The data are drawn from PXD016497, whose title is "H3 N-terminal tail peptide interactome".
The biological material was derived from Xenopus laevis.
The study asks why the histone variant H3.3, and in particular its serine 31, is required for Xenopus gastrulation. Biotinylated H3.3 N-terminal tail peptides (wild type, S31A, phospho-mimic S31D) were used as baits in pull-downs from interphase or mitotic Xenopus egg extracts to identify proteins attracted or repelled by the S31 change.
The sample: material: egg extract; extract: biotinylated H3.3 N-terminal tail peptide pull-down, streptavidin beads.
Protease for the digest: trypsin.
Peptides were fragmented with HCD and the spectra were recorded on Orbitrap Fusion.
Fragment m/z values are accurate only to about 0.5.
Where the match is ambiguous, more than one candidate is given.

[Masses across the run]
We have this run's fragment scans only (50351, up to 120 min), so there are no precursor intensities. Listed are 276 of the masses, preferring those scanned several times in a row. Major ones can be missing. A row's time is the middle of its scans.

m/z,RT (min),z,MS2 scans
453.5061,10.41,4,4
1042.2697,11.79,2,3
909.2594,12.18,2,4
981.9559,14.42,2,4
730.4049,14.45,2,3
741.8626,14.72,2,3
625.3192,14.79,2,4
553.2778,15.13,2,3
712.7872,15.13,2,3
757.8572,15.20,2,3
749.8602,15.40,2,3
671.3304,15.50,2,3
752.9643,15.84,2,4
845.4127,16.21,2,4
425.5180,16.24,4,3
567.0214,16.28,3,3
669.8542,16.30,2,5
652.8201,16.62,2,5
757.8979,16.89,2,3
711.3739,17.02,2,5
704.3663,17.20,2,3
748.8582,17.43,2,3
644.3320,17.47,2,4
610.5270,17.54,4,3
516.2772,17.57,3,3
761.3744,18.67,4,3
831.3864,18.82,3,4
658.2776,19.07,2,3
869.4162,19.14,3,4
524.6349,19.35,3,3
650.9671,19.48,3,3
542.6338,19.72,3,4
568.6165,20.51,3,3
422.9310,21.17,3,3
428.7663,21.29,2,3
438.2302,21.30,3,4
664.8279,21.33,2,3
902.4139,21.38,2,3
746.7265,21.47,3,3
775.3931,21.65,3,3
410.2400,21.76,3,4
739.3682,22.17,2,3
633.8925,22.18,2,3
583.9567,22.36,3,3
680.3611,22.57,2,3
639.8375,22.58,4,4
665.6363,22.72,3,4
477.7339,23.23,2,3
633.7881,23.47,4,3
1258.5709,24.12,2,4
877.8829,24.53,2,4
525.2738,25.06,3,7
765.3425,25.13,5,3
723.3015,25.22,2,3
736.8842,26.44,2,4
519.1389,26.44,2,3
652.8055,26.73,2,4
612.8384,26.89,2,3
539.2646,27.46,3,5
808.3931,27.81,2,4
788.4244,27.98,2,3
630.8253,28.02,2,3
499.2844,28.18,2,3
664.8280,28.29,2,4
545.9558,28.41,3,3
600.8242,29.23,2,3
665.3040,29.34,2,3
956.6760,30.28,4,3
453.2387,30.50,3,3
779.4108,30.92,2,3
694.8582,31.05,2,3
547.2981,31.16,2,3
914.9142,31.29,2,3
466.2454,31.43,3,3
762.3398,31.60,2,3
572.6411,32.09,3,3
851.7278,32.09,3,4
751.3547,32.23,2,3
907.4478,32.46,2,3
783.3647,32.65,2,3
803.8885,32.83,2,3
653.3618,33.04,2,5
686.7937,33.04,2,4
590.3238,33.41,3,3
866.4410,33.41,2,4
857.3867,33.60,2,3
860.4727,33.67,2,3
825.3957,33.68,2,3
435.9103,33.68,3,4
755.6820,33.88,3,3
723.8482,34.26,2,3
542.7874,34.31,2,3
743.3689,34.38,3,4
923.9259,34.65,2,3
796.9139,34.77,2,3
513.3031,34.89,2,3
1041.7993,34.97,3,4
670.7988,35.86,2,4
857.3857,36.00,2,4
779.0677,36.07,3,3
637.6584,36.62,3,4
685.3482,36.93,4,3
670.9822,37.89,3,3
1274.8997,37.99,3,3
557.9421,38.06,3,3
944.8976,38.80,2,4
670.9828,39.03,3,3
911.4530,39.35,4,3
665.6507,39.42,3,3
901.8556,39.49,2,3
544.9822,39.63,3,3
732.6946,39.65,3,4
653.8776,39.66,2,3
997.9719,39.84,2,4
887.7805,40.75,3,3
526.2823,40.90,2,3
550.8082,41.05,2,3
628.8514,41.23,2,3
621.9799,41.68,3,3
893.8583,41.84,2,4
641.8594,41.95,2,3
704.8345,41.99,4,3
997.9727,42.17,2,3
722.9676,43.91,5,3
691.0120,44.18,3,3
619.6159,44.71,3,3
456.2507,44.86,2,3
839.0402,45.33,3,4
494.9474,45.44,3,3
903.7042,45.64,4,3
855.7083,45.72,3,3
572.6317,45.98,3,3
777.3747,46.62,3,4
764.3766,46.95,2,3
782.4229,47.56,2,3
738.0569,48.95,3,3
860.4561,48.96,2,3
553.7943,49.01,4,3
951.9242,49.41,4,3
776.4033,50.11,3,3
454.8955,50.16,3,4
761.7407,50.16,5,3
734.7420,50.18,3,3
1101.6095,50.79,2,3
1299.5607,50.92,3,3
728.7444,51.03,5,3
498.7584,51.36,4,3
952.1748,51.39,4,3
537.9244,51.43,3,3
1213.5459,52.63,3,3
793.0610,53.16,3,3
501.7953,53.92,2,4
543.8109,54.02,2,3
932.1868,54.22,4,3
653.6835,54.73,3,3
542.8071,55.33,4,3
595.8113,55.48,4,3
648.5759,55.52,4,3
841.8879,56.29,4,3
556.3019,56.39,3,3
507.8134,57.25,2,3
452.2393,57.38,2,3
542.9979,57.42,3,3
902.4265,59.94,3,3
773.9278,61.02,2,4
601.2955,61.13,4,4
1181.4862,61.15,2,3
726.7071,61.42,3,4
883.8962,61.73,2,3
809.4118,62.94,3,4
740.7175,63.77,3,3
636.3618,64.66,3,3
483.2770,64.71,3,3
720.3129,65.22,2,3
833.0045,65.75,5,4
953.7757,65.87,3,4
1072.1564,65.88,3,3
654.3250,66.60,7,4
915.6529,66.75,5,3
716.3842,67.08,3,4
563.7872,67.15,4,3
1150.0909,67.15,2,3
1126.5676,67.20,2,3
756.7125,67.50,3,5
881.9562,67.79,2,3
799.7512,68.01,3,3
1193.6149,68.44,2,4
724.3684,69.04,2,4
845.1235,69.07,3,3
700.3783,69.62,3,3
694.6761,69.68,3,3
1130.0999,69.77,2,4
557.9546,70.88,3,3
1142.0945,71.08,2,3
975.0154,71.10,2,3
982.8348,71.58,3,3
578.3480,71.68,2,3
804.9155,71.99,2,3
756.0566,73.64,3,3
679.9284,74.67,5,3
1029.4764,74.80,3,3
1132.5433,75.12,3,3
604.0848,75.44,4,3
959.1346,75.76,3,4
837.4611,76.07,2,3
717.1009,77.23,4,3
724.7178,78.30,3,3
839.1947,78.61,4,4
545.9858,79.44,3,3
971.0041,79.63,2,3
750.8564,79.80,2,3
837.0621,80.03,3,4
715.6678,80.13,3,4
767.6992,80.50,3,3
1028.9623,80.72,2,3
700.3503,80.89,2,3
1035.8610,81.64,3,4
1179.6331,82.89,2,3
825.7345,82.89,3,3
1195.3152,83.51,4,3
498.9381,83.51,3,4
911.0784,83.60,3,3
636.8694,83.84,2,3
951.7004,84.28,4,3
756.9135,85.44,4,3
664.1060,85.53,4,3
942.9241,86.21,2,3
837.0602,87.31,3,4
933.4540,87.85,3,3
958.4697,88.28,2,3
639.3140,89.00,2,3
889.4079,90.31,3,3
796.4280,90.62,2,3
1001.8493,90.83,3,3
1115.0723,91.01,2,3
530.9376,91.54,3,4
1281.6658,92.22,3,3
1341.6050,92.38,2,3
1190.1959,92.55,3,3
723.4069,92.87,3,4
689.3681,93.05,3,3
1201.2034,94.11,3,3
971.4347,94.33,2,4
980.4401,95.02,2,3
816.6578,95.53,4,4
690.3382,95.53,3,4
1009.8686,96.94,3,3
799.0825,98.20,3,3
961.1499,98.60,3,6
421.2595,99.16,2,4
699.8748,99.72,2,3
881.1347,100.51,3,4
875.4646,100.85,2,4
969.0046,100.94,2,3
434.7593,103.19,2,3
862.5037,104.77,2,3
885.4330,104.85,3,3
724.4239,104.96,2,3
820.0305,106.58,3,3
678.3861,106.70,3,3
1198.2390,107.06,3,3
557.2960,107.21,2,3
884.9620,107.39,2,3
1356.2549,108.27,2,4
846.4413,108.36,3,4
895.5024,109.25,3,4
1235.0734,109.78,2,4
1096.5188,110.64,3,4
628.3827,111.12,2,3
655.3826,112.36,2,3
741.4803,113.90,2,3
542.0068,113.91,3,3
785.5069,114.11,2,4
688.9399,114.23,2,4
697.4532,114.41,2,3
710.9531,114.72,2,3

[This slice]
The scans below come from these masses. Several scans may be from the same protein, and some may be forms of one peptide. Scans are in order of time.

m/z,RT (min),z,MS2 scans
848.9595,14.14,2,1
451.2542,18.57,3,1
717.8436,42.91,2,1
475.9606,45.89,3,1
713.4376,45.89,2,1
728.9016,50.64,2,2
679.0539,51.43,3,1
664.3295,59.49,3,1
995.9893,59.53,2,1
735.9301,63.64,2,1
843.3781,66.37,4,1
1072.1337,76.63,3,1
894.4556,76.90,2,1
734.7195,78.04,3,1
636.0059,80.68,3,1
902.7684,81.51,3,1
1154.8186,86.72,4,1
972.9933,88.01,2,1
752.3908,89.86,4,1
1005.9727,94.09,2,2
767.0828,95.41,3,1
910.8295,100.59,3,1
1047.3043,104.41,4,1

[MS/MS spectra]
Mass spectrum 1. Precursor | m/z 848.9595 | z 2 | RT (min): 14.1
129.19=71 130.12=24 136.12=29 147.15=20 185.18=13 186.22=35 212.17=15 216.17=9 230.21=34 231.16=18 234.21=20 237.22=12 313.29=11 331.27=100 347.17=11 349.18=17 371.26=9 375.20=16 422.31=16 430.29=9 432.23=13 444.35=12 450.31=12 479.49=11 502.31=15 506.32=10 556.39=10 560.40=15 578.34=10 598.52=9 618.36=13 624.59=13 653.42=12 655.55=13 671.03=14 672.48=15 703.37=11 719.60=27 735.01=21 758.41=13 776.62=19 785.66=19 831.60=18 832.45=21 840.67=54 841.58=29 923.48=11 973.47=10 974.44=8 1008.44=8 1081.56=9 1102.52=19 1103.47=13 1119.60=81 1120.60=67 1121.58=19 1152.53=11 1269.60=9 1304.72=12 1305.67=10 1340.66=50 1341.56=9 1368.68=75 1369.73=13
Marked peaks: y1 +K at 147.15, y4 +NQL at 502.31, y6 +GI at 672.48, y8 +NH at 923.48, y10 +PV at 1119.60, y11^2+ +K at 624.59, y12 +G at 1304.72, b2 +GA at 129.19, b3 +T at 230.21, b5 +YG at 450.31, b6 +K at 578.34, b14^2+ at 719.60, y3-NH3 at 371.26, b3-H2O at 212.17, b4-H2O at 375.20, b5-H2O at 432.23, b10-NH3 at 1008.44, a5 at 422.31, b6-H2O or y10^2+ at 560.40, b12^2+ or y5-NH3 at 598.52, b13^2+ or y6-NH3 at 655.55, imm Y at 136.12, y10 isotope at 1120.60, y12 isotope at 1305.67
Call: GATYGKPVNHGINQLK
Chance of being right: 0.99
Source protein: Ribosomal protein L15 (rpl15.S, A0A1L8FRG2)

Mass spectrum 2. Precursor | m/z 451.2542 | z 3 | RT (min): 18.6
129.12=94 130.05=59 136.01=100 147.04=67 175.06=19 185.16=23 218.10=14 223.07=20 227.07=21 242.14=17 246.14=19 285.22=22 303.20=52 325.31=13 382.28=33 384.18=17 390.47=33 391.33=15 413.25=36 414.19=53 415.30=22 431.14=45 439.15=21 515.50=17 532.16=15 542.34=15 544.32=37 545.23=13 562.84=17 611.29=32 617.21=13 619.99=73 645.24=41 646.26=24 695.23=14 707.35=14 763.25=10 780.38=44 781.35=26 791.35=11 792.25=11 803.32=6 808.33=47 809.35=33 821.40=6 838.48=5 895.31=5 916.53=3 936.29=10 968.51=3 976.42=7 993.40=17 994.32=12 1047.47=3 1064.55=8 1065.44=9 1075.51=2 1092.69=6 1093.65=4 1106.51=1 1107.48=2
Marked peaks: y1 +K at 147.04, y2 +V at 246.14, y3 +G at 303.20, y4 +Q at 431.14, y5 +I at 544.32, y6 +Y at 707.35, y7 +N at 821.40, y8 +F at 968.51, y9^2+ +R at 562.84, y10^2+ +N at 619.99, b3 +LNR at 384.18, b5 +FN at 645.24, b6 +Y at 808.33, b9 +IQG at 1106.51, y1-H2O at 129.12, y3-H2O at 285.22, y4-H2O at 413.25, y9-NH3 at 1107.48, b6-NH3 at 791.35, imm Y at 136.01, y5 isotope at 545.23
Call: LNRFNYIQGVK
Chance of being right: 0.99
Source protein: Cytosolic non-specific dipeptidase (cndp2.L, Q6DJK5)

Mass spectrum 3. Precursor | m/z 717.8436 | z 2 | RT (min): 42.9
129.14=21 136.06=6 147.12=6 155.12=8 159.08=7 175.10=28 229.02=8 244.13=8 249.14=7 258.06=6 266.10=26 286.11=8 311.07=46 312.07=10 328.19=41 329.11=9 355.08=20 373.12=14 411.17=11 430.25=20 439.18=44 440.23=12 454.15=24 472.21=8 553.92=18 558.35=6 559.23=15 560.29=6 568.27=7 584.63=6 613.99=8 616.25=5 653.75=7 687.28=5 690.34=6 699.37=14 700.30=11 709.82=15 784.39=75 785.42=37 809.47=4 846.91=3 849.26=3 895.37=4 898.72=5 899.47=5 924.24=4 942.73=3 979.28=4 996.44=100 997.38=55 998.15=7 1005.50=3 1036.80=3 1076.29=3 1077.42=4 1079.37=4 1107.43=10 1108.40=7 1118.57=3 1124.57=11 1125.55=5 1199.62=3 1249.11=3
Marked peaks: y1 +R at 175.10, y4 +LAA at 430.25, y6 +AD at 616.25, y7 +A at 687.28, y8 +P at 784.39, y9 +D at 899.47, y10 +P at 996.44, y11 +Q at 1124.57, b2 +[+42.0106]-MH at 311.07, b3 +Q at 439.18, b9 at 1005.50, b10 +L at 1118.57, y2-NH3 at 229.02, y11-NH3 at 1107.43, y11-H2O^2+ at 553.92, a3 at 411.17, p-NH3^2+ at 709.82, b3 isotope at 440.23, y8 isotope at 785.42, y10 isotope at 997.38, y11-NH3 isotope at 1108.40, y11 isotope at 1125.55
Call: [+42.0106]-MHQPDPAADLAAR
Chance of being right: 0.99
Source protein: TSC22 domain family protein 1 (tsc22d1.S, A0A974DJB4)

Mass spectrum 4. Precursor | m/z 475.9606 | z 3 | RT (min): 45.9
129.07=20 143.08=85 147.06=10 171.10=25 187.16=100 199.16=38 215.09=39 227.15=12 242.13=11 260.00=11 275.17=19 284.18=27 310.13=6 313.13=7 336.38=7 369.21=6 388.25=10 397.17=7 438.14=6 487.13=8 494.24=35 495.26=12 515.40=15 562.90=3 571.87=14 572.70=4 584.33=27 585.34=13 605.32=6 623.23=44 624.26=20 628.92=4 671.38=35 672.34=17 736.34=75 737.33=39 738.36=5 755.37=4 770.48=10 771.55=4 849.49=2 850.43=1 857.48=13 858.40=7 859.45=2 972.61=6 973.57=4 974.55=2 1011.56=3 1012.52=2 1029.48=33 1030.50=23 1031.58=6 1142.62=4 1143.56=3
Marked peaks: y1 +K at 147.06, y2 +K at 275.17, y3 +I at 388.25, y5 +PV at 584.33, y6 +S at 671.38, y6^2+ at 336.38, y7 +V at 770.48, y8 +S at 857.48, y9 +D at 972.61, y10 +G at 1029.48, y10^2+ at 515.40, y11 +L at 1142.62, y11^2+ at 571.87, b2 +GI at 171.10, b3 +I at 284.18, b4 +L at 397.17, b4^2+ at 199.16, b8 at 755.37, y1-H2O at 129.07, y10-H2O at 1011.56, y11-H2O^2+ at 562.90, a2 at 143.08, y5 isotope at 585.34, y6 isotope at 672.34, y7 isotope at 771.55, y8 isotope at 858.40, y9 isotope at 973.57, y10 isotope at 1030.50, y11 isotope at 1143.56
Call: GIILGDSVSPVIKK
Chance of being right: 0.99
Source protein: Arachidonate 12-lipoxygenase, 12R type S homeolog (alox12b.S, Q5FWK8)

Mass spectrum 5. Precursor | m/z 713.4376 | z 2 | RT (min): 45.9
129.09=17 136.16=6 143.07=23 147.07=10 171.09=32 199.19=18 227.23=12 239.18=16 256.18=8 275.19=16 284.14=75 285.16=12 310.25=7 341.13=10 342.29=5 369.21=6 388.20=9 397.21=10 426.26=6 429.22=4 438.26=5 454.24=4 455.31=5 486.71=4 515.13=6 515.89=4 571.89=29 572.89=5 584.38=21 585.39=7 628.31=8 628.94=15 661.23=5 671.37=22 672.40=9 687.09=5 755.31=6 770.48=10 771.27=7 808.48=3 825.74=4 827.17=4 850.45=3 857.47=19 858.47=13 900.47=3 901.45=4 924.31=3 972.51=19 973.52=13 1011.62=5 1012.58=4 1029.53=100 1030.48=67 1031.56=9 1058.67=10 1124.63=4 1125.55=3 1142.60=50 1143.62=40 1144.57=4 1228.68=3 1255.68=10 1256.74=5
Same neutral mass as scan 4, at another charge and at about the same time. Recurring here: scan 4's y5, y6, y7, y8, y9, y10, y11 and y11^2+.
Marked peaks: y1 +K at 147.07, y2 +K at 275.19, y3 +I at 388.20, y5 +PV at 584.38, y6 +S at 671.37, y7 +V at 770.48, y8 +S at 857.47, y8^2+ at 429.22, y9 +D at 972.51, y9^2+ at 486.71, y10 +G at 1029.53, y11 +L at 1142.60, y11^2+ at 571.89, y12 +I at 1255.68, b2 +GI at 171.09, b3 +I at 284.14, b4 +L at 397.21, b5 +G at 454.24, b8 +DSV at 755.31, y1-H2O at 129.09, y10-H2O at 1011.62, y11-H2O at 1124.63, a2 at 143.07, a3 at 256.18, a4 at 369.21, a5 at 426.26, y12^2+ or a7 at 628.31, y5 isotope at 585.39, y6 isotope at 672.40, y8 isotope at 858.47, y9 isotope at 973.52, y10 isotope at 1030.48, y11 isotope at 1143.62, y12 isotope at 1256.74
Call: GIILGDSVSPVIKK
Chance of being right: 0.99
Source protein: Arachidonate 12-lipoxygenase, 12R type S homeolog (alox12b.S, Q5FWK8)

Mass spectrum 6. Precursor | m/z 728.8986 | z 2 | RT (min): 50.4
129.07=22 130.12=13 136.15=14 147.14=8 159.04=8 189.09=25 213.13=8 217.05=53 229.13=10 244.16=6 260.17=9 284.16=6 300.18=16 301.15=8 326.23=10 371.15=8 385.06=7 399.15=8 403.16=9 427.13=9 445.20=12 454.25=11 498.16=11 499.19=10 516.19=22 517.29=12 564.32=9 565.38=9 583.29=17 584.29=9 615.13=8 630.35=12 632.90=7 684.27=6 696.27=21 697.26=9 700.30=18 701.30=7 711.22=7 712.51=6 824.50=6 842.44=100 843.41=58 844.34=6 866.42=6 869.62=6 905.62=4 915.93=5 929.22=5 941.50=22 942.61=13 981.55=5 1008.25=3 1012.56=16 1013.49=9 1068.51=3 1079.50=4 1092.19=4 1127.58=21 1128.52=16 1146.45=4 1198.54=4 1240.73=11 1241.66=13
Marked peaks: y1 +K at 147.14, y2 +L at 260.17, y4 +KE at 517.29, y5 +I at 630.35, y7 +PD at 842.44, y8 +V at 941.50, y9 +A at 1012.56, y10 +D at 1127.58, y10^2+ at 564.32, y11 +L at 1240.73, b2 +SE at 217.05, b4 +LD at 445.20, b5 +A at 516.19, b6 +V at 615.13, b7 +P at 712.51, b10 +DIK at 1068.51, y1-H2O at 129.07, y3-H2O at 371.15, y7-H2O at 824.50, b4-H2O at 427.13, b5-H2O at 498.16, a2 at 189.09, a7 at 684.27, y7 isotope at 843.41, y8 isotope at 942.61, y9 isotope at 1013.49, y10 isotope at 1128.52
Call: SELDAVPDIKELK
Chance of being right: 0.99
Source protein: RNA helicase (XELAEV_18012344mg, A0A974DNL4)

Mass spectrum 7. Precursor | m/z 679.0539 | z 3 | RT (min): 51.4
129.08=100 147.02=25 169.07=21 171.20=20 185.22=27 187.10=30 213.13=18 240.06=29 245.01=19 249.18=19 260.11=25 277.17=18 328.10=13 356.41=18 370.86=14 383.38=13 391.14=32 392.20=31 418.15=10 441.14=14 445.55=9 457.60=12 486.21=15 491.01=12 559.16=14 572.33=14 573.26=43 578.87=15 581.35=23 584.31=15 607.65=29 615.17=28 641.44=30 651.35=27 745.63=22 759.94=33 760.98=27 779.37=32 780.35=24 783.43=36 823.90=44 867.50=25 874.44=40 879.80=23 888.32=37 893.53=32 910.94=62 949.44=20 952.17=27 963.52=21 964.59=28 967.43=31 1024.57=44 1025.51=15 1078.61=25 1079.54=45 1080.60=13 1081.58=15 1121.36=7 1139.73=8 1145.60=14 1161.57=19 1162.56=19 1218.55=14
Marked peaks: y2 +KI at 260.11, y7 at 874.44, y9 +QH at 1139.73, b5 at 584.31, b9 at 1024.57, b10 +H at 1161.57, b10^2+ at 581.35, b13^2+ +PFI at 759.94, b14^2+ +Q at 823.90, b15^2+ +E at 888.32, y9-H2O at 1121.36, b10-H2O^2+ at 572.33, a1 at 129.08, b7 or y13^2+ at 783.43, b9 isotope at 1025.51
Call: RISINQALQHPFIQEKI
Chance of being right: 0.99
Source protein: Serine/threonine-protein kinase PRP4 homolog (prp4k.L, A0A974HG66)

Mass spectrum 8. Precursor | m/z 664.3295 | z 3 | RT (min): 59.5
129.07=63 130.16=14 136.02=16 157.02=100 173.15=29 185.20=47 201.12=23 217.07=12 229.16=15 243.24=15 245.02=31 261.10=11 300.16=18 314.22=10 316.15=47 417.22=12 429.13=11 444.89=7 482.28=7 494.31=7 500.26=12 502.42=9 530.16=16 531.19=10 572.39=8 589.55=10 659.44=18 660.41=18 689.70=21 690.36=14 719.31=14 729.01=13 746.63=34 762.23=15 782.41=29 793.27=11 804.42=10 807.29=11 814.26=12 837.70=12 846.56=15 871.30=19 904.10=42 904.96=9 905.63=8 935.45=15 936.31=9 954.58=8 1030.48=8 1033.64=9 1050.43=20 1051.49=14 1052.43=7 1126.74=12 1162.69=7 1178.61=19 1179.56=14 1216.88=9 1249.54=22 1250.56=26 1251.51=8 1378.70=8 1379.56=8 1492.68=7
Marked peaks: y2 +NK at 261.10, y4 +RL at 530.16, y5 +E at 659.44, y7 +EF at 935.45, y8 +D at 1050.43, y9 +Q at 1178.61, y10 +A at 1249.54, y11 +E at 1378.70, y11^2+ at 689.70, y12^2+ +L at 746.63, y14^2+ +EA at 846.56, y15^2+ +D at 904.10, b2 +AL at 185.20, b3 +D at 300.16, b4 +E at 429.13, b5 +A at 500.26, y1-H2O at 129.07, b5-H2O at 482.28, a2 at 157.02, y7 isotope at 936.31, y8 isotope at 1051.49, y9 isotope at 1179.56, y11 isotope at 1379.56
Call: ALDEALEAQDEFERLNK
Chance of being right: 0.99
Source protein: Myosin, heavy chain 10, Non-muscle S homeolog isoform X1 (myh10.S, A0A1L8EN71)

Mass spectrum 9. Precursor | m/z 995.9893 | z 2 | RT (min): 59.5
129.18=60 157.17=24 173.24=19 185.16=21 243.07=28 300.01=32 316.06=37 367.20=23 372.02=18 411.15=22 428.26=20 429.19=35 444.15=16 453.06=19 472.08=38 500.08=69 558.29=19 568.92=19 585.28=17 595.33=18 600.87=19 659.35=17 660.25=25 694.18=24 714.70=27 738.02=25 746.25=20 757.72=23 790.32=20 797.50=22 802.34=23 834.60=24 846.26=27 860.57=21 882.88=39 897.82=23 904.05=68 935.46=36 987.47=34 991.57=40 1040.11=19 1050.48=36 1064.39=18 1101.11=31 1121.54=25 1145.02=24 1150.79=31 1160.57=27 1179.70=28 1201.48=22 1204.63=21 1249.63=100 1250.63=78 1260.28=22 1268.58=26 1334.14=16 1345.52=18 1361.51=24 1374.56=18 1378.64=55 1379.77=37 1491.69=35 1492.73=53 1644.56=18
The same neutral mass as scan 8, in a different charge state and at about the same time. The peaks in common include that scan's b5, y5, y7, y8, y10, y11, y12^2+ and y15^2+.
Marked peaks: y5 at 659.35, y7 +EF at 935.46, y8 +D at 1050.48, y10 +AQ at 1249.63, y11 +E at 1378.64, y12 +L at 1491.69, y12^2+ at 746.25, y15^2+ +DEA at 904.05, b2 +AL at 185.16, b3 +D at 300.01, b4 +E at 429.19, b5 +A at 500.08, y2-H2O at 243.07, y9-H2O at 1160.57, y11-NH3 at 1361.51, b4-H2O at 411.15, b6-H2O at 595.33, a2 at 157.17, a6 at 585.28, y10 isotope at 1250.63, y11 isotope at 1379.77
Call: ALDEALEAQDEFERLNK
Chance of being right: 0.99
Source protein: Myosin, heavy chain 10, Non-muscle S homeolog isoform X1 (myh10.S, A0A1L8EN71)

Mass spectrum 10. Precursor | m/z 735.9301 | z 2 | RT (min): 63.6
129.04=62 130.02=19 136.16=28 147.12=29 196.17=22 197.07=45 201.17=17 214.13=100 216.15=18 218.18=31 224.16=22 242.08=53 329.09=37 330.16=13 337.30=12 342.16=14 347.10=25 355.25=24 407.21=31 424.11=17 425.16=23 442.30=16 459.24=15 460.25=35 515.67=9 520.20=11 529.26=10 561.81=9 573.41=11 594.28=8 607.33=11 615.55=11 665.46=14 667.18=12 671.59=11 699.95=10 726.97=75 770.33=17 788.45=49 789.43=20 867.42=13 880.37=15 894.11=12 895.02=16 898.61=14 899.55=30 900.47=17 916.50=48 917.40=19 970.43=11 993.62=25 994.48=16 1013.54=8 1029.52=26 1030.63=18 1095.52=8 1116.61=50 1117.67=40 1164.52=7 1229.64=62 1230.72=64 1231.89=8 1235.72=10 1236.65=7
Marked peaks: y1 +K at 147.12, y2 +A at 218.18, y3 +E at 347.10, y4 +I at 460.25, y5 +L at 573.41, y7 +SQ at 788.45, y8 +Q at 916.50, y9 +L at 1029.52, y10 +S at 1116.61, y11 +L at 1229.64, y11^2+ at 615.55, b2 +QI at 242.08, b3 +L at 355.25, b4 +S at 442.30, b7 +LQS at 770.33, y1-H2O at 129.04, y2-NH3 at 201.17, b2-H2O at 224.16, b3-H2O at 337.30, b4-NH3 at 425.16, b6-H2O at 665.46, b9-H2O at 993.62, b11-H2O at 1235.72, a2 at 214.13, p-H2O^2+ at 726.97, y7 isotope at 789.43, y8 isotope at 917.40, b9-H2O isotope at 994.48, y9 isotope at 1030.63, y10 isotope at 1117.67
Call: QILSLQSQLIEAK
Chance of being right: 0.99
Source protein: Myosin, heavy chain 10, Non-muscle S homeolog isoform X1 (myh10.S, A0A1L8EN71)

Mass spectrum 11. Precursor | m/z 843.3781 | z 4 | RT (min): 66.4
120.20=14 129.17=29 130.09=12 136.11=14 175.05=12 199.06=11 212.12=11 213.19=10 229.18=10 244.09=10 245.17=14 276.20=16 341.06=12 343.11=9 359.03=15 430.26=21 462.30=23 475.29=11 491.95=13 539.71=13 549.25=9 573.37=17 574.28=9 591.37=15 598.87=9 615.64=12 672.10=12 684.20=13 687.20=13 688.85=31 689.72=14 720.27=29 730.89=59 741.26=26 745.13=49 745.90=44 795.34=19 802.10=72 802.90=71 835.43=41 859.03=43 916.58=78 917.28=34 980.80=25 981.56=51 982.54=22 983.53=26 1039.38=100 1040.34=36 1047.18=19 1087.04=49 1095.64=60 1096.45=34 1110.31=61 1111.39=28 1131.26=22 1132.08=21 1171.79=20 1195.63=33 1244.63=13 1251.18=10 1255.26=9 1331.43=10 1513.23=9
Marked peaks: y1 +R at 175.05, y2 +T at 276.20, y3 +W at 462.30, y5 +EE at 720.27, y6 +D at 835.43, y7^2+ +F at 491.95, y8 +G at 1039.38, y9 +A at 1110.31, b4 at 430.26, b6 +QE at 687.20, b11^2+ at 688.85, b12^2+ +I at 745.13, b14^2+ +NL at 859.03, b15^2+ +D at 916.58, b16^2+ +E at 980.80, b18^2+ +ND at 1095.64, b18^3+ at 730.89, b19^2+ +A at 1131.26, a1 at 129.17, y4 or y10^2+ at 591.37, imm F at 120.20, y8 isotope at 1040.34, y9 isotope at 1111.39
Call: RTGDQEERQEFINLDENDAAGFDEEWTR
Chance of being right: 0.99
Source protein: Uncharacterized protein LOC495425 isoform X1 (mlf2.S, A0A8J0T501)

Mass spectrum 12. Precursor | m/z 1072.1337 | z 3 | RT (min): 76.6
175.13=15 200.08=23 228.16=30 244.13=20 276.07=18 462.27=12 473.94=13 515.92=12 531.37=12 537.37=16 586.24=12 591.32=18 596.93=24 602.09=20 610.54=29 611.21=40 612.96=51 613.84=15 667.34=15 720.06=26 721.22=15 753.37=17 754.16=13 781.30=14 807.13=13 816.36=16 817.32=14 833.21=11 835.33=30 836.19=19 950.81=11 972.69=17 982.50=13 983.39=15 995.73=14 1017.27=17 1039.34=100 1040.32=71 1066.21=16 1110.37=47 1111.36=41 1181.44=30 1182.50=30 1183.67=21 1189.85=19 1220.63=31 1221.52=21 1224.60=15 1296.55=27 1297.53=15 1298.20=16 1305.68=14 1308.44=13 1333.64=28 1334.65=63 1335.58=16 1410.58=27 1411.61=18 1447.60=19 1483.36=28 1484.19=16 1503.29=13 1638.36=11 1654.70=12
Relative to scan 11, the neutral mass is about 156.10 Da lighter. Recurring here: scan 11's y1, y2, y3, y5, y6, y8 and y9. Moved by the same mass, divided by the ion's charge: scan 11's b6 to 531.37 (b5 here), b11^2+ to 611.21 (b10^2+ here), b12^2+ to 667.34 (b11^2+ here), b14^2+ to 781.30 (b13^2+ here), b18^2+ to 1017.27 (b17^2+ here).
Marked peaks: y1 +R at 175.13, y2 +T at 276.07, y3 +W at 462.27, y4 +E at 591.32, y5 +E at 720.06, y6 +D at 835.33, y7 +F at 982.50, y8 +G at 1039.34, y9 +A at 1110.37, y10 +A at 1181.44, y11 +D at 1296.55, y12 +N at 1410.58, y14 +DE at 1654.70, b5 at 531.37, b7 +ER at 816.36, b9^2+ +QE at 537.37, b10 +F at 1220.63, b10^2+ at 611.21, b11 +I at 1333.64, b11^2+ at 667.34, b12 +N at 1447.60, b13^2+ +L at 781.30, b17^2+ at 1017.27, a11 at 1305.68, p-H2O^3+ at 1066.21, y5 isotope at 721.22, y6 isotope at 836.19, y8 isotope at 1040.32, y9 isotope at 1111.36, b10 isotope at 1221.52, y11 isotope at 1297.53, y12 isotope at 1411.61
Call: TGDQEERQEFINLDENDAAGFDEEWTR
Chance of being right: 0.99
Source protein: Uncharacterized protein LOC495425 isoform X1 (mlf2.S, A0A8J0T501)

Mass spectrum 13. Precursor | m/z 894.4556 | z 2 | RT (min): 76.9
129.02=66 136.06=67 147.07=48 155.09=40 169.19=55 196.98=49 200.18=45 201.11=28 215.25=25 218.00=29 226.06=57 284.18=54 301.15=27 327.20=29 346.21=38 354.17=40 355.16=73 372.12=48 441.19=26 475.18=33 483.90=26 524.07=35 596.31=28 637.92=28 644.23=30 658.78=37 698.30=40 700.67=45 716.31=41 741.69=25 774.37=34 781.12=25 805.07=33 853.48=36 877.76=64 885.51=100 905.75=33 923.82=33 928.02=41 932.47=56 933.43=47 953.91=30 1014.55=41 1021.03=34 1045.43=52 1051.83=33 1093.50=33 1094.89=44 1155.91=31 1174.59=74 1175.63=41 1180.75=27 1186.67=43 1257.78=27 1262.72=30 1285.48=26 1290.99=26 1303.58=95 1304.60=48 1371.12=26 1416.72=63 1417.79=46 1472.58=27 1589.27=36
Marked peaks: y1 +K at 147.07, y2 +A at 218.00, y3 +Q at 346.21, y4 +E at 475.18, y6 +QL at 716.31, y8 +SE at 932.47, y9 +L at 1045.43, y10 +E at 1174.59, y11 +E at 1303.58, y12 +L at 1416.72, b2 +QA at 200.18, b3 +T at 301.15, b4 +A at 372.12, y1-H2O at 129.02, b4-H2O at 354.17, b4-NH3 at 355.16, b6-H2O at 596.31, p-H2O^2+ at 885.51, y10 isotope at 1175.63, y11 isotope at 1304.60, y12 isotope at 1417.79
Call: QATALEELSEQLEQAK
Chance of being right: 0.99
Source protein: Myosin, heavy chain 10, Non-muscle S homeolog isoform X1 (myh10.S, A0A1L8EN71)

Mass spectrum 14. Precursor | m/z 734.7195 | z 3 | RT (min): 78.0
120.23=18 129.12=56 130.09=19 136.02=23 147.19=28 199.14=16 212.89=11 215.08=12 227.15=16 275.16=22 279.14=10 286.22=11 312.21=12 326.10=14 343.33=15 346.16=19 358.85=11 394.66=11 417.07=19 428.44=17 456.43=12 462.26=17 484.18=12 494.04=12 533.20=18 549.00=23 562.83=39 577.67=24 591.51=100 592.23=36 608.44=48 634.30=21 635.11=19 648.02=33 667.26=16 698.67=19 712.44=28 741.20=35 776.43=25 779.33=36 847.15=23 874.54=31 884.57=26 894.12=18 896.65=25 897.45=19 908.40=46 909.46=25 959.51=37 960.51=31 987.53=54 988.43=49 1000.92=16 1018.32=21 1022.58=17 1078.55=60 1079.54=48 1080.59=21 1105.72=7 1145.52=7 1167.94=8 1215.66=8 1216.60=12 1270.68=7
Marked peaks: y1 +K at 147.19, y3 +GA at 275.16, y4 +A at 346.16, y5 +A at 417.07, y9 at 779.33, y10 +E at 908.40, y12 +GI at 1078.55, y13 +H at 1215.66, y13^2+ at 608.44, b2 +WR at 343.33, b7 at 874.54, b8 +L at 987.53, b9^2+ +H at 562.83, b10^2+ +G at 591.51, b11^2+ +I at 648.02, b12^2+ +E at 712.44, b13^2+ +G at 741.20, b14^2+ +A at 776.43, y1-H2O at 129.12, y7-NH3 at 634.30, b16-H2O^2+ at 884.57, a3 at 462.26, b2-NH3 or y7^2+ at 326.10, b10^3+ or b6^2+ at 394.66, imm F at 120.23, y10 isotope at 909.46, y12 isotope at 1079.54
Call: WRFPSLSLHGIEGAFSAAGAK
Chance of being right: 0.99
Source protein: Cytosolic non-specific dipeptidase (cndp2.L, Q6DJK5)

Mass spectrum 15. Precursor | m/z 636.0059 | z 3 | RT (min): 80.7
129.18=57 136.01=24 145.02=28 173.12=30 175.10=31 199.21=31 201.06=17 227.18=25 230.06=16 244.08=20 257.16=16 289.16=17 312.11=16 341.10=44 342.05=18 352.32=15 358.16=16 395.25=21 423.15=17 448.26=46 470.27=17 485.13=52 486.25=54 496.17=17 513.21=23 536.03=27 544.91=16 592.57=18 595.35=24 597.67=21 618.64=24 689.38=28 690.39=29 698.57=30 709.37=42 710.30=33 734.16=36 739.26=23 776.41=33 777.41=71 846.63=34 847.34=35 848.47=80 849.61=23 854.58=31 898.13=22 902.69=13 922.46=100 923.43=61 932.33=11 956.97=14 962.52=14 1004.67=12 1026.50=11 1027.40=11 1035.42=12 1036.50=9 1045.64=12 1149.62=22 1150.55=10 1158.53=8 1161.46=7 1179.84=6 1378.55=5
Marked peaks: none made
Call: not identified

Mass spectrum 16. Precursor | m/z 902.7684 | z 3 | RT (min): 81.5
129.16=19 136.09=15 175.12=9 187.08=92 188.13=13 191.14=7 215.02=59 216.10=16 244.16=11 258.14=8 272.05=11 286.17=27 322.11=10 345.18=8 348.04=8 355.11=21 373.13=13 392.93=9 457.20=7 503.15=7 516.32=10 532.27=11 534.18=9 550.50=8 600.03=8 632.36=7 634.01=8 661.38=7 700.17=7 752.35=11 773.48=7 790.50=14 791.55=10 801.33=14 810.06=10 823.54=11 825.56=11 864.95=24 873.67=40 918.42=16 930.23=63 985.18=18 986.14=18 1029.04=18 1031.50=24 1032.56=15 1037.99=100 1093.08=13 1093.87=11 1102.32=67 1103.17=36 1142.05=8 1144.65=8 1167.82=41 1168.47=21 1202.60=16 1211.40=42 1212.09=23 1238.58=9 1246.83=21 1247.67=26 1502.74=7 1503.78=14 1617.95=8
Marked peaks: y4 at 532.27, y5 +E at 661.38, y6 +E at 790.50, y7 +Q at 918.42, y8 +L at 1031.50, y8^2+ at 516.32, y9 +L at 1144.65, y12 +TQE at 1502.74, y12^2+ at 752.35, y13 +D at 1617.95, y14^2+ +Q at 873.67, y15^2+ +L at 930.23, y17^2+ +SQ at 1037.99, y18^2+ +E at 1102.32, y19^2+ +M at 1167.82, y20^2+ +S at 1211.40, y21^2+ +A at 1246.83, b2 +DV at 215.02, b3 +A at 286.17, b4 +S at 373.13, y16-H2O^2+ at 985.18, y18-H2O^2+ at 1093.08, b4-H2O at 355.11, a2 at 187.08, a4 at 345.18, y8 isotope at 1032.56
Call: DVASMESQLQDTQELLQEETRQK
Chance of being right: 0.99
Source protein: Myosin, heavy chain 10, Non-muscle S homeolog isoform X1 (myh10.S, A0A1L8EN71)

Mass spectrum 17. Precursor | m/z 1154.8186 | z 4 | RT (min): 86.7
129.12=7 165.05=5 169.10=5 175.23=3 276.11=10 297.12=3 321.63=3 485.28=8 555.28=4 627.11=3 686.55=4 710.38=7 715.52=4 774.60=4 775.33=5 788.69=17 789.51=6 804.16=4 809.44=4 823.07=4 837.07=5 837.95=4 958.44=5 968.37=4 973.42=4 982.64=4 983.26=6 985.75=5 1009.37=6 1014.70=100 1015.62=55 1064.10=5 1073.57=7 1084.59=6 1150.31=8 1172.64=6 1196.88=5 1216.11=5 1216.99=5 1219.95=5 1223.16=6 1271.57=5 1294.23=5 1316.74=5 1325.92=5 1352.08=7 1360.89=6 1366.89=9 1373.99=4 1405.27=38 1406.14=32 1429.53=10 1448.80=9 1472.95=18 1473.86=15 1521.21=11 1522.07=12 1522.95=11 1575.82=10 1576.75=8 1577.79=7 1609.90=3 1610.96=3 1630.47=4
Marked peaks: y1 +R at 175.23, y6 at 710.38, y8 +FT at 958.44, y9 +D at 1073.57, y20^2+ at 1216.11, y25^2+ at 1472.95, y26^2+ +P at 1521.21, y26^3+ at 1014.70, y36^3+ at 1405.27, b2 +FQ at 276.11, b11^2+ at 686.55, b13 +GF at 1575.82, b13^2+ at 788.69, b14^2+ +P at 837.07, y35-H2O^3+ at 1366.89, b19-H2O^2+ at 1084.59, b21-H2O^2+ at 1223.16, b13 isotope at 1576.75
Call: FQKPIERIEDDGFPPESSLNYELEREVPLDDFTPPNNLR
Chance of being right: 0.90
Source protein: RNA helicase (XELAEV_18012344mg, A0A974DNL4)

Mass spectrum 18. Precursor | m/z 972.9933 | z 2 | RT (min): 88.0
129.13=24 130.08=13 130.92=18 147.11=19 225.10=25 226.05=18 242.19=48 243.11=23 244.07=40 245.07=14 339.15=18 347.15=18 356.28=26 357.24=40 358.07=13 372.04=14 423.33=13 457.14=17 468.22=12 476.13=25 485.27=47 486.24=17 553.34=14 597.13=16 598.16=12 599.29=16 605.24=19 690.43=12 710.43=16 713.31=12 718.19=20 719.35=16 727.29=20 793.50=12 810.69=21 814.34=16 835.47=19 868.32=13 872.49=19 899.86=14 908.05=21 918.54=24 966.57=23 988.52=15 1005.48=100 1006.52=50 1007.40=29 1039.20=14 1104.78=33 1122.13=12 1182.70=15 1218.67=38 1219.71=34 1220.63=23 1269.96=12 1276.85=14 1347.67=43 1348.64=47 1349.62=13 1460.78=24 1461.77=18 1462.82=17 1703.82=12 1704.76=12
Marked peaks: y1 +K at 147.11, y3 +AE at 347.15, y4 +E at 476.13, y5 +E at 605.24, y8 +SLL at 918.54, y9 +S at 1005.48, y10 +V at 1104.78, y11 +N at 1218.67, y12 +E at 1347.67, y13 +L at 1460.78, y15 +NE at 1703.82, b2 +LQ at 242.19, b3 +N at 356.28, b4 +E at 485.27, b6 +LE at 727.29, y1-H2O at 129.13, y9-NH3 at 988.52, b2-NH3 at 225.10, b3-NH3 at 339.15, b4-NH3 at 468.22, b6-NH3 at 710.43, b4 isotope at 486.24, y9 isotope at 1006.52, y11 isotope at 1219.71, y13 isotope at 1461.77, y15 isotope at 1704.76
Call: LQNELENVSSLLEEAEK
Chance of being right: 0.99
Source protein: Myosin, heavy chain 10, Non-muscle S homeolog isoform X1 (myh10.S, A0A1L8EN71)

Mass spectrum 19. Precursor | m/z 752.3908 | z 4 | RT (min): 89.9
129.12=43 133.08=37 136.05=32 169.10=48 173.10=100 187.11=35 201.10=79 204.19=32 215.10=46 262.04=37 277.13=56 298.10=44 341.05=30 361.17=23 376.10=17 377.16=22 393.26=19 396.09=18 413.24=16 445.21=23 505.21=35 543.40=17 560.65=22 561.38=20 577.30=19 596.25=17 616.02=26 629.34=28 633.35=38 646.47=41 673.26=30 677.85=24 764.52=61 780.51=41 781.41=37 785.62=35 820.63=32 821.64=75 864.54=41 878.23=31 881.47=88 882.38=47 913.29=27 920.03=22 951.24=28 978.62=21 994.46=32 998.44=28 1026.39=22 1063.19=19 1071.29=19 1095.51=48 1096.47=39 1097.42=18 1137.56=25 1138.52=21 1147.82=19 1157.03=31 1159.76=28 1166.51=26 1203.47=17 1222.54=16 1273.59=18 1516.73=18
Marked peaks: y2 +GK at 204.19, y4 +AT at 376.10, y5 +E at 505.21, y6 +Q at 633.35, y7 +F at 780.51, y8 +T at 881.47, y9 +L at 994.46, y10 +T at 1095.51, y12^2+ +PV at 646.47, b2 +TV at 201.10, b5 +FNV at 561.38, y1-H2O at 129.12, y2-NH3 at 187.11, b4-NH3 at 445.21, b6-NH3 at 673.26, a2 at 173.10, b9-NH3 or b19-NH3^2+ at 998.44, y24^2+ or y12-H2O at 1273.59, y8 isotope at 882.38, y10 isotope at 1096.47
Call: TVFNVEPDLTREGGSIPVTLTFQEATGK
Chance of being right: 0.90
Source protein: Cytosolic non-specific dipeptidase (cndp2.L, Q6DJK5)

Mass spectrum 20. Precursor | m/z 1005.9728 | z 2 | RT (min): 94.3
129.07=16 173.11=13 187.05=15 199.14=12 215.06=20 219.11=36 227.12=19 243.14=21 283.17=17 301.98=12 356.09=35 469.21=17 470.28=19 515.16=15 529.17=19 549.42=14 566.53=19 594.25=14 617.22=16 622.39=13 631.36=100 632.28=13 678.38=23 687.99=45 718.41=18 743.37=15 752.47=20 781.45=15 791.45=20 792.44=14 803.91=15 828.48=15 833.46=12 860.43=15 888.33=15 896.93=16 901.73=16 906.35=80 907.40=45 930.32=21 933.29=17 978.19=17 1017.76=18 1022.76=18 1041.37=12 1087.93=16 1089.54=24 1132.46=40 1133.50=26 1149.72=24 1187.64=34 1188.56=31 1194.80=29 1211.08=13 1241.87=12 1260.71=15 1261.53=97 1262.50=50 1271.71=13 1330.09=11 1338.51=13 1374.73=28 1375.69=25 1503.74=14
Marked peaks: y2 +SI at 219.11, b2 +LT at 215.06, b4 +YH at 515.16, b5 +Y at 678.38, b6 +L at 791.45, b7 +D at 906.35, b9 +PE at 1132.46, b10 +E at 1261.53, b10^2+ at 631.36, b11 +I at 1374.73, b11^2+ at 687.99, b12 +E at 1503.74, b12^2+ at 752.47, b13^2+ +C at 803.91, b15^2+ +SV at 896.93, b7-H2O at 888.33, a2 at 187.05, b7 isotope at 907.40, b9 isotope at 1133.50, b10 isotope at 1262.50, b11 isotope at 1375.69
Call: LTYHYLDPEEIECSVSI
Chance of being right: 0.99
Source protein: Arachidonate 12-lipoxygenase, 12R type S homeolog (alox12b.S, Q5FWK8)

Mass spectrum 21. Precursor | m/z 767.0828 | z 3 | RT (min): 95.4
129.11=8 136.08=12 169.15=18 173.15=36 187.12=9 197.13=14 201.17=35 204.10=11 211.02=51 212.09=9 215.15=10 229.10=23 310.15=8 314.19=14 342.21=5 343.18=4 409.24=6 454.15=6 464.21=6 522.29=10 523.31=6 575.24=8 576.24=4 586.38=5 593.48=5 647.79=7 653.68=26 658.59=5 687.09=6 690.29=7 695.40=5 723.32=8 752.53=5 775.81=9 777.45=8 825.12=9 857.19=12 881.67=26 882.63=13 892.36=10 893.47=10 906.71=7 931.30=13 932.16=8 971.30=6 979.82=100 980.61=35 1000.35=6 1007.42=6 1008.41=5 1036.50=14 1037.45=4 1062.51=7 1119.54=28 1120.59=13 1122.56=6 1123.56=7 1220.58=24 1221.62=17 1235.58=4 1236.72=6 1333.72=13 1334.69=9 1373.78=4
Marked peaks: y3 +YVK at 409.24, y4 +L at 522.29, y8 at 1007.42, y9 +D at 1122.56, y10 +I at 1235.58, y11^2+ +H at 687.09, y13^2+ +FE at 825.12, y14^2+ +L at 881.67, y15^2+ +V at 931.30, y16^2+ +P at 979.82, y16^3+ at 653.68, b2 +[+42.0106]-SV at 229.10, b3 +L at 342.21, y1-H2O at 129.11, b2-H2O at 211.02, a2 at 201.17, a3 at 314.19, imm Y at 136.08
Call: [+42.0106]-SVLPVLFEHIDKNQDLYVK
Chance of being right: 0.99
Source protein: Cytosolic non-specific dipeptidase (cndp2.L, Q6DJK5)

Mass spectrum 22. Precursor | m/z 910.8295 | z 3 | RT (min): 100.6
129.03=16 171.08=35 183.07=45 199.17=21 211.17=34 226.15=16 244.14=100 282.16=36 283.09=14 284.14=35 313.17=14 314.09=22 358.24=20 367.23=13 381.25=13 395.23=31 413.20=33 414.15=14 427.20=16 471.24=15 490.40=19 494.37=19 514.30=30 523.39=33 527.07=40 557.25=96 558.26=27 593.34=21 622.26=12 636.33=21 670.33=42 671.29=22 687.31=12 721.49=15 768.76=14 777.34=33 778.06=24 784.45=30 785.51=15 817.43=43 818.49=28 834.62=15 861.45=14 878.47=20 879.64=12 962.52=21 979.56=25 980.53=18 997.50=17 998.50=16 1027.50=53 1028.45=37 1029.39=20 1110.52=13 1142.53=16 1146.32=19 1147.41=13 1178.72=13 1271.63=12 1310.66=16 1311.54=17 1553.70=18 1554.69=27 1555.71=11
Marked peaks: y2 +PK at 244.14, y5 +PTD at 557.25, y6 +L at 670.33, y7 +F at 817.43, y9 +PI at 1027.50, y9^2+ at 514.30, y14 at 1553.70, y14^2+ at 777.34, b2 +VV at 199.17, b6 at 593.34, b7 +Q at 721.49, b8 +L at 834.62, y1-H2O at 129.03, y2-H2O at 226.15, a2 at 171.08, a4 at 381.25, y5 isotope at 558.26, y6 isotope at 671.29, y7 isotope at 818.49, y9 isotope at 1028.45
Call: VVPIAIQLNQTPGEENPIFLPTDPK
Chance of being right: 0.90
Source protein: Arachidonate 12-lipoxygenase, 12R type S homeolog (alox12b.S, Q5FWK8)

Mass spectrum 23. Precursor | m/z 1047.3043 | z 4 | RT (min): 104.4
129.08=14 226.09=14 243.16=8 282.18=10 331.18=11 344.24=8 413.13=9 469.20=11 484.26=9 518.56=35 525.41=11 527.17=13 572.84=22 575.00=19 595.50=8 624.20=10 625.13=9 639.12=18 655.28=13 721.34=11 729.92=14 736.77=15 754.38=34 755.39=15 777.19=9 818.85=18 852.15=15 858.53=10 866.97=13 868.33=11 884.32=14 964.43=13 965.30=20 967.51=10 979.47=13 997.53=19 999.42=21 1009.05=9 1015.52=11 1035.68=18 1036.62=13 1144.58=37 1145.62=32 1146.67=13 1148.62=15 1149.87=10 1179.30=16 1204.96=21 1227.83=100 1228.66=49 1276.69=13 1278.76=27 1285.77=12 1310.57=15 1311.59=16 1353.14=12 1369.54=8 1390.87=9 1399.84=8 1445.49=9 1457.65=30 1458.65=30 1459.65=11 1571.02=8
Marked peaks: y3 +LAK at 331.18, y9 at 1144.58, y9^2+ at 572.84, y12 +PTD at 1457.65, y20^2+ at 1179.30, y21^2+ +P at 1227.83, y21^3+ at 818.85, b6 at 655.28, b7 +V at 754.38, b9 +PI at 964.43, b10 +A at 1035.68, b10^2+ at 518.56, b11 +I at 1148.62, b11^2+ at 575.00, b12 +Q at 1276.69, b12^2+ at 639.12, b16^2+ at 866.97, y1-H2O at 129.08, b7 isotope at 755.39, b10 isotope at 1036.62, y9 isotope at 1145.62, y12 isotope at 1458.65
Call: SPQDKVVPIAIQLNQTPGEENPIFLPTDPKWDWTLAK
Chance of being right: 0.90
Source protein: Arachidonate 12-lipoxygenase, 12R type S homeolog (alox12b.S, Q5FWK8)

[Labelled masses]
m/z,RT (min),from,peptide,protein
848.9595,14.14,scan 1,GATYGKPVNHGINQLK,rpl15.S
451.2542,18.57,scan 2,LNRFNYIQGVK,cndp2.L
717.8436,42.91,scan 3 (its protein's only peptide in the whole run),[+42.0106]-MHQPDPAADLAAR,tsc22d1.S (rests on one peptide)
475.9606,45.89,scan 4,GIILGDSVSPVIKK,alox12b.S
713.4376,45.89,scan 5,GIILGDSVSPVIKK,alox12b.S
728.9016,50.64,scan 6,SELDAVPDIKELK,RNA helicase (A0A974DNL4)
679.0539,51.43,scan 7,RISINQALQHPFIQEKI,prp4k.L
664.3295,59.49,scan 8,ALDEALEAQDEFERLNK,myh10.S
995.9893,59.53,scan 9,ALDEALEAQDEFERLNK,myh10.S
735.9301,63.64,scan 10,QILSLQSQLIEAK,myh10.S
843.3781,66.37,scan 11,RTGDQEERQEFINLDENDAAGFDEEWTR,mlf2.S
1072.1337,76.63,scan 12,TGDQEERQEFINLDENDAAGFDEEWTR,mlf2.S
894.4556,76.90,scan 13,QATALEELSEQLEQAK,myh10.S
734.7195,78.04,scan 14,WRFPSLSLHGIEGAFSAAGAK,cndp2.L
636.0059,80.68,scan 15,unknown,-
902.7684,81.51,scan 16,DVASMESQLQDTQELLQEETRQK,myh10.S
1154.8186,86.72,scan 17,FQKPIERIEDDGFPPESSLNYELEREVPLDDFTPPNNLR,RNA helicase (A0A974DNL4)
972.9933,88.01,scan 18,LQNELENVSSLLEEAEK,myh10.S
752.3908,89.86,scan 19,TVFNVEPDLTREGGSIPVTLTFQEATGK,cndp2.L
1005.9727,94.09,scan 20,LTYHYLDPEEIECSVSI,alox12b.S
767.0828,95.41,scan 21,[+42.0106]-SVLPVLFEHIDKNQDLYVK,cndp2.L
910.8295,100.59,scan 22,VVPIAIQLNQTPGEENPIFLPTDPK,alox12b.S
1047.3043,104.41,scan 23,SPQDKVVPIAIQLNQTPGEENPIFLPTDPKWDWTLAK,alox12b.S

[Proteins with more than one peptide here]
- Scans 2, 14, 19 and 21: 4 peptides of Cytosolic non-specific dipeptidase (cndp2.L, Q6DJK5). These scans cover residues 2-20, 309-329, 403-430 and 451-461 of its 474 residues.
- Scans 4, 5, 20, 22 and 23: 4 peptides of Arachidonate 12-lipoxygenase, 12R type S homeolog (alox12b.S, Q5FWK8). These scans cover residues 118-131, 315-351 and 654-670 of its 670 residues.
- Scans 6 and 17: 2 peptides of RNA helicase (XELAEV_18012344mg, A0A974DNL4). These scans cover residues 298-336 and 883-895 of its 1027 residues.
- Scans 8, 9, 10, 13, 16 and 18: 5 peptides of Myosin, heavy chain 10, Non-muscle S homeolog isoform X1 (myh10.S, A0A1L8EN71). These scans cover residues 1217-1232, 1301-1317, 1325-1347, 1381-1393 and 1507-1523 of its 1993 residues.
- Scans 11 and 12: 2 peptides of Uncharacterized protein LOC495425 isoform X1 (mlf2.S, A0A8J0T501). These scans cover residues 196-223 of its 264 residues.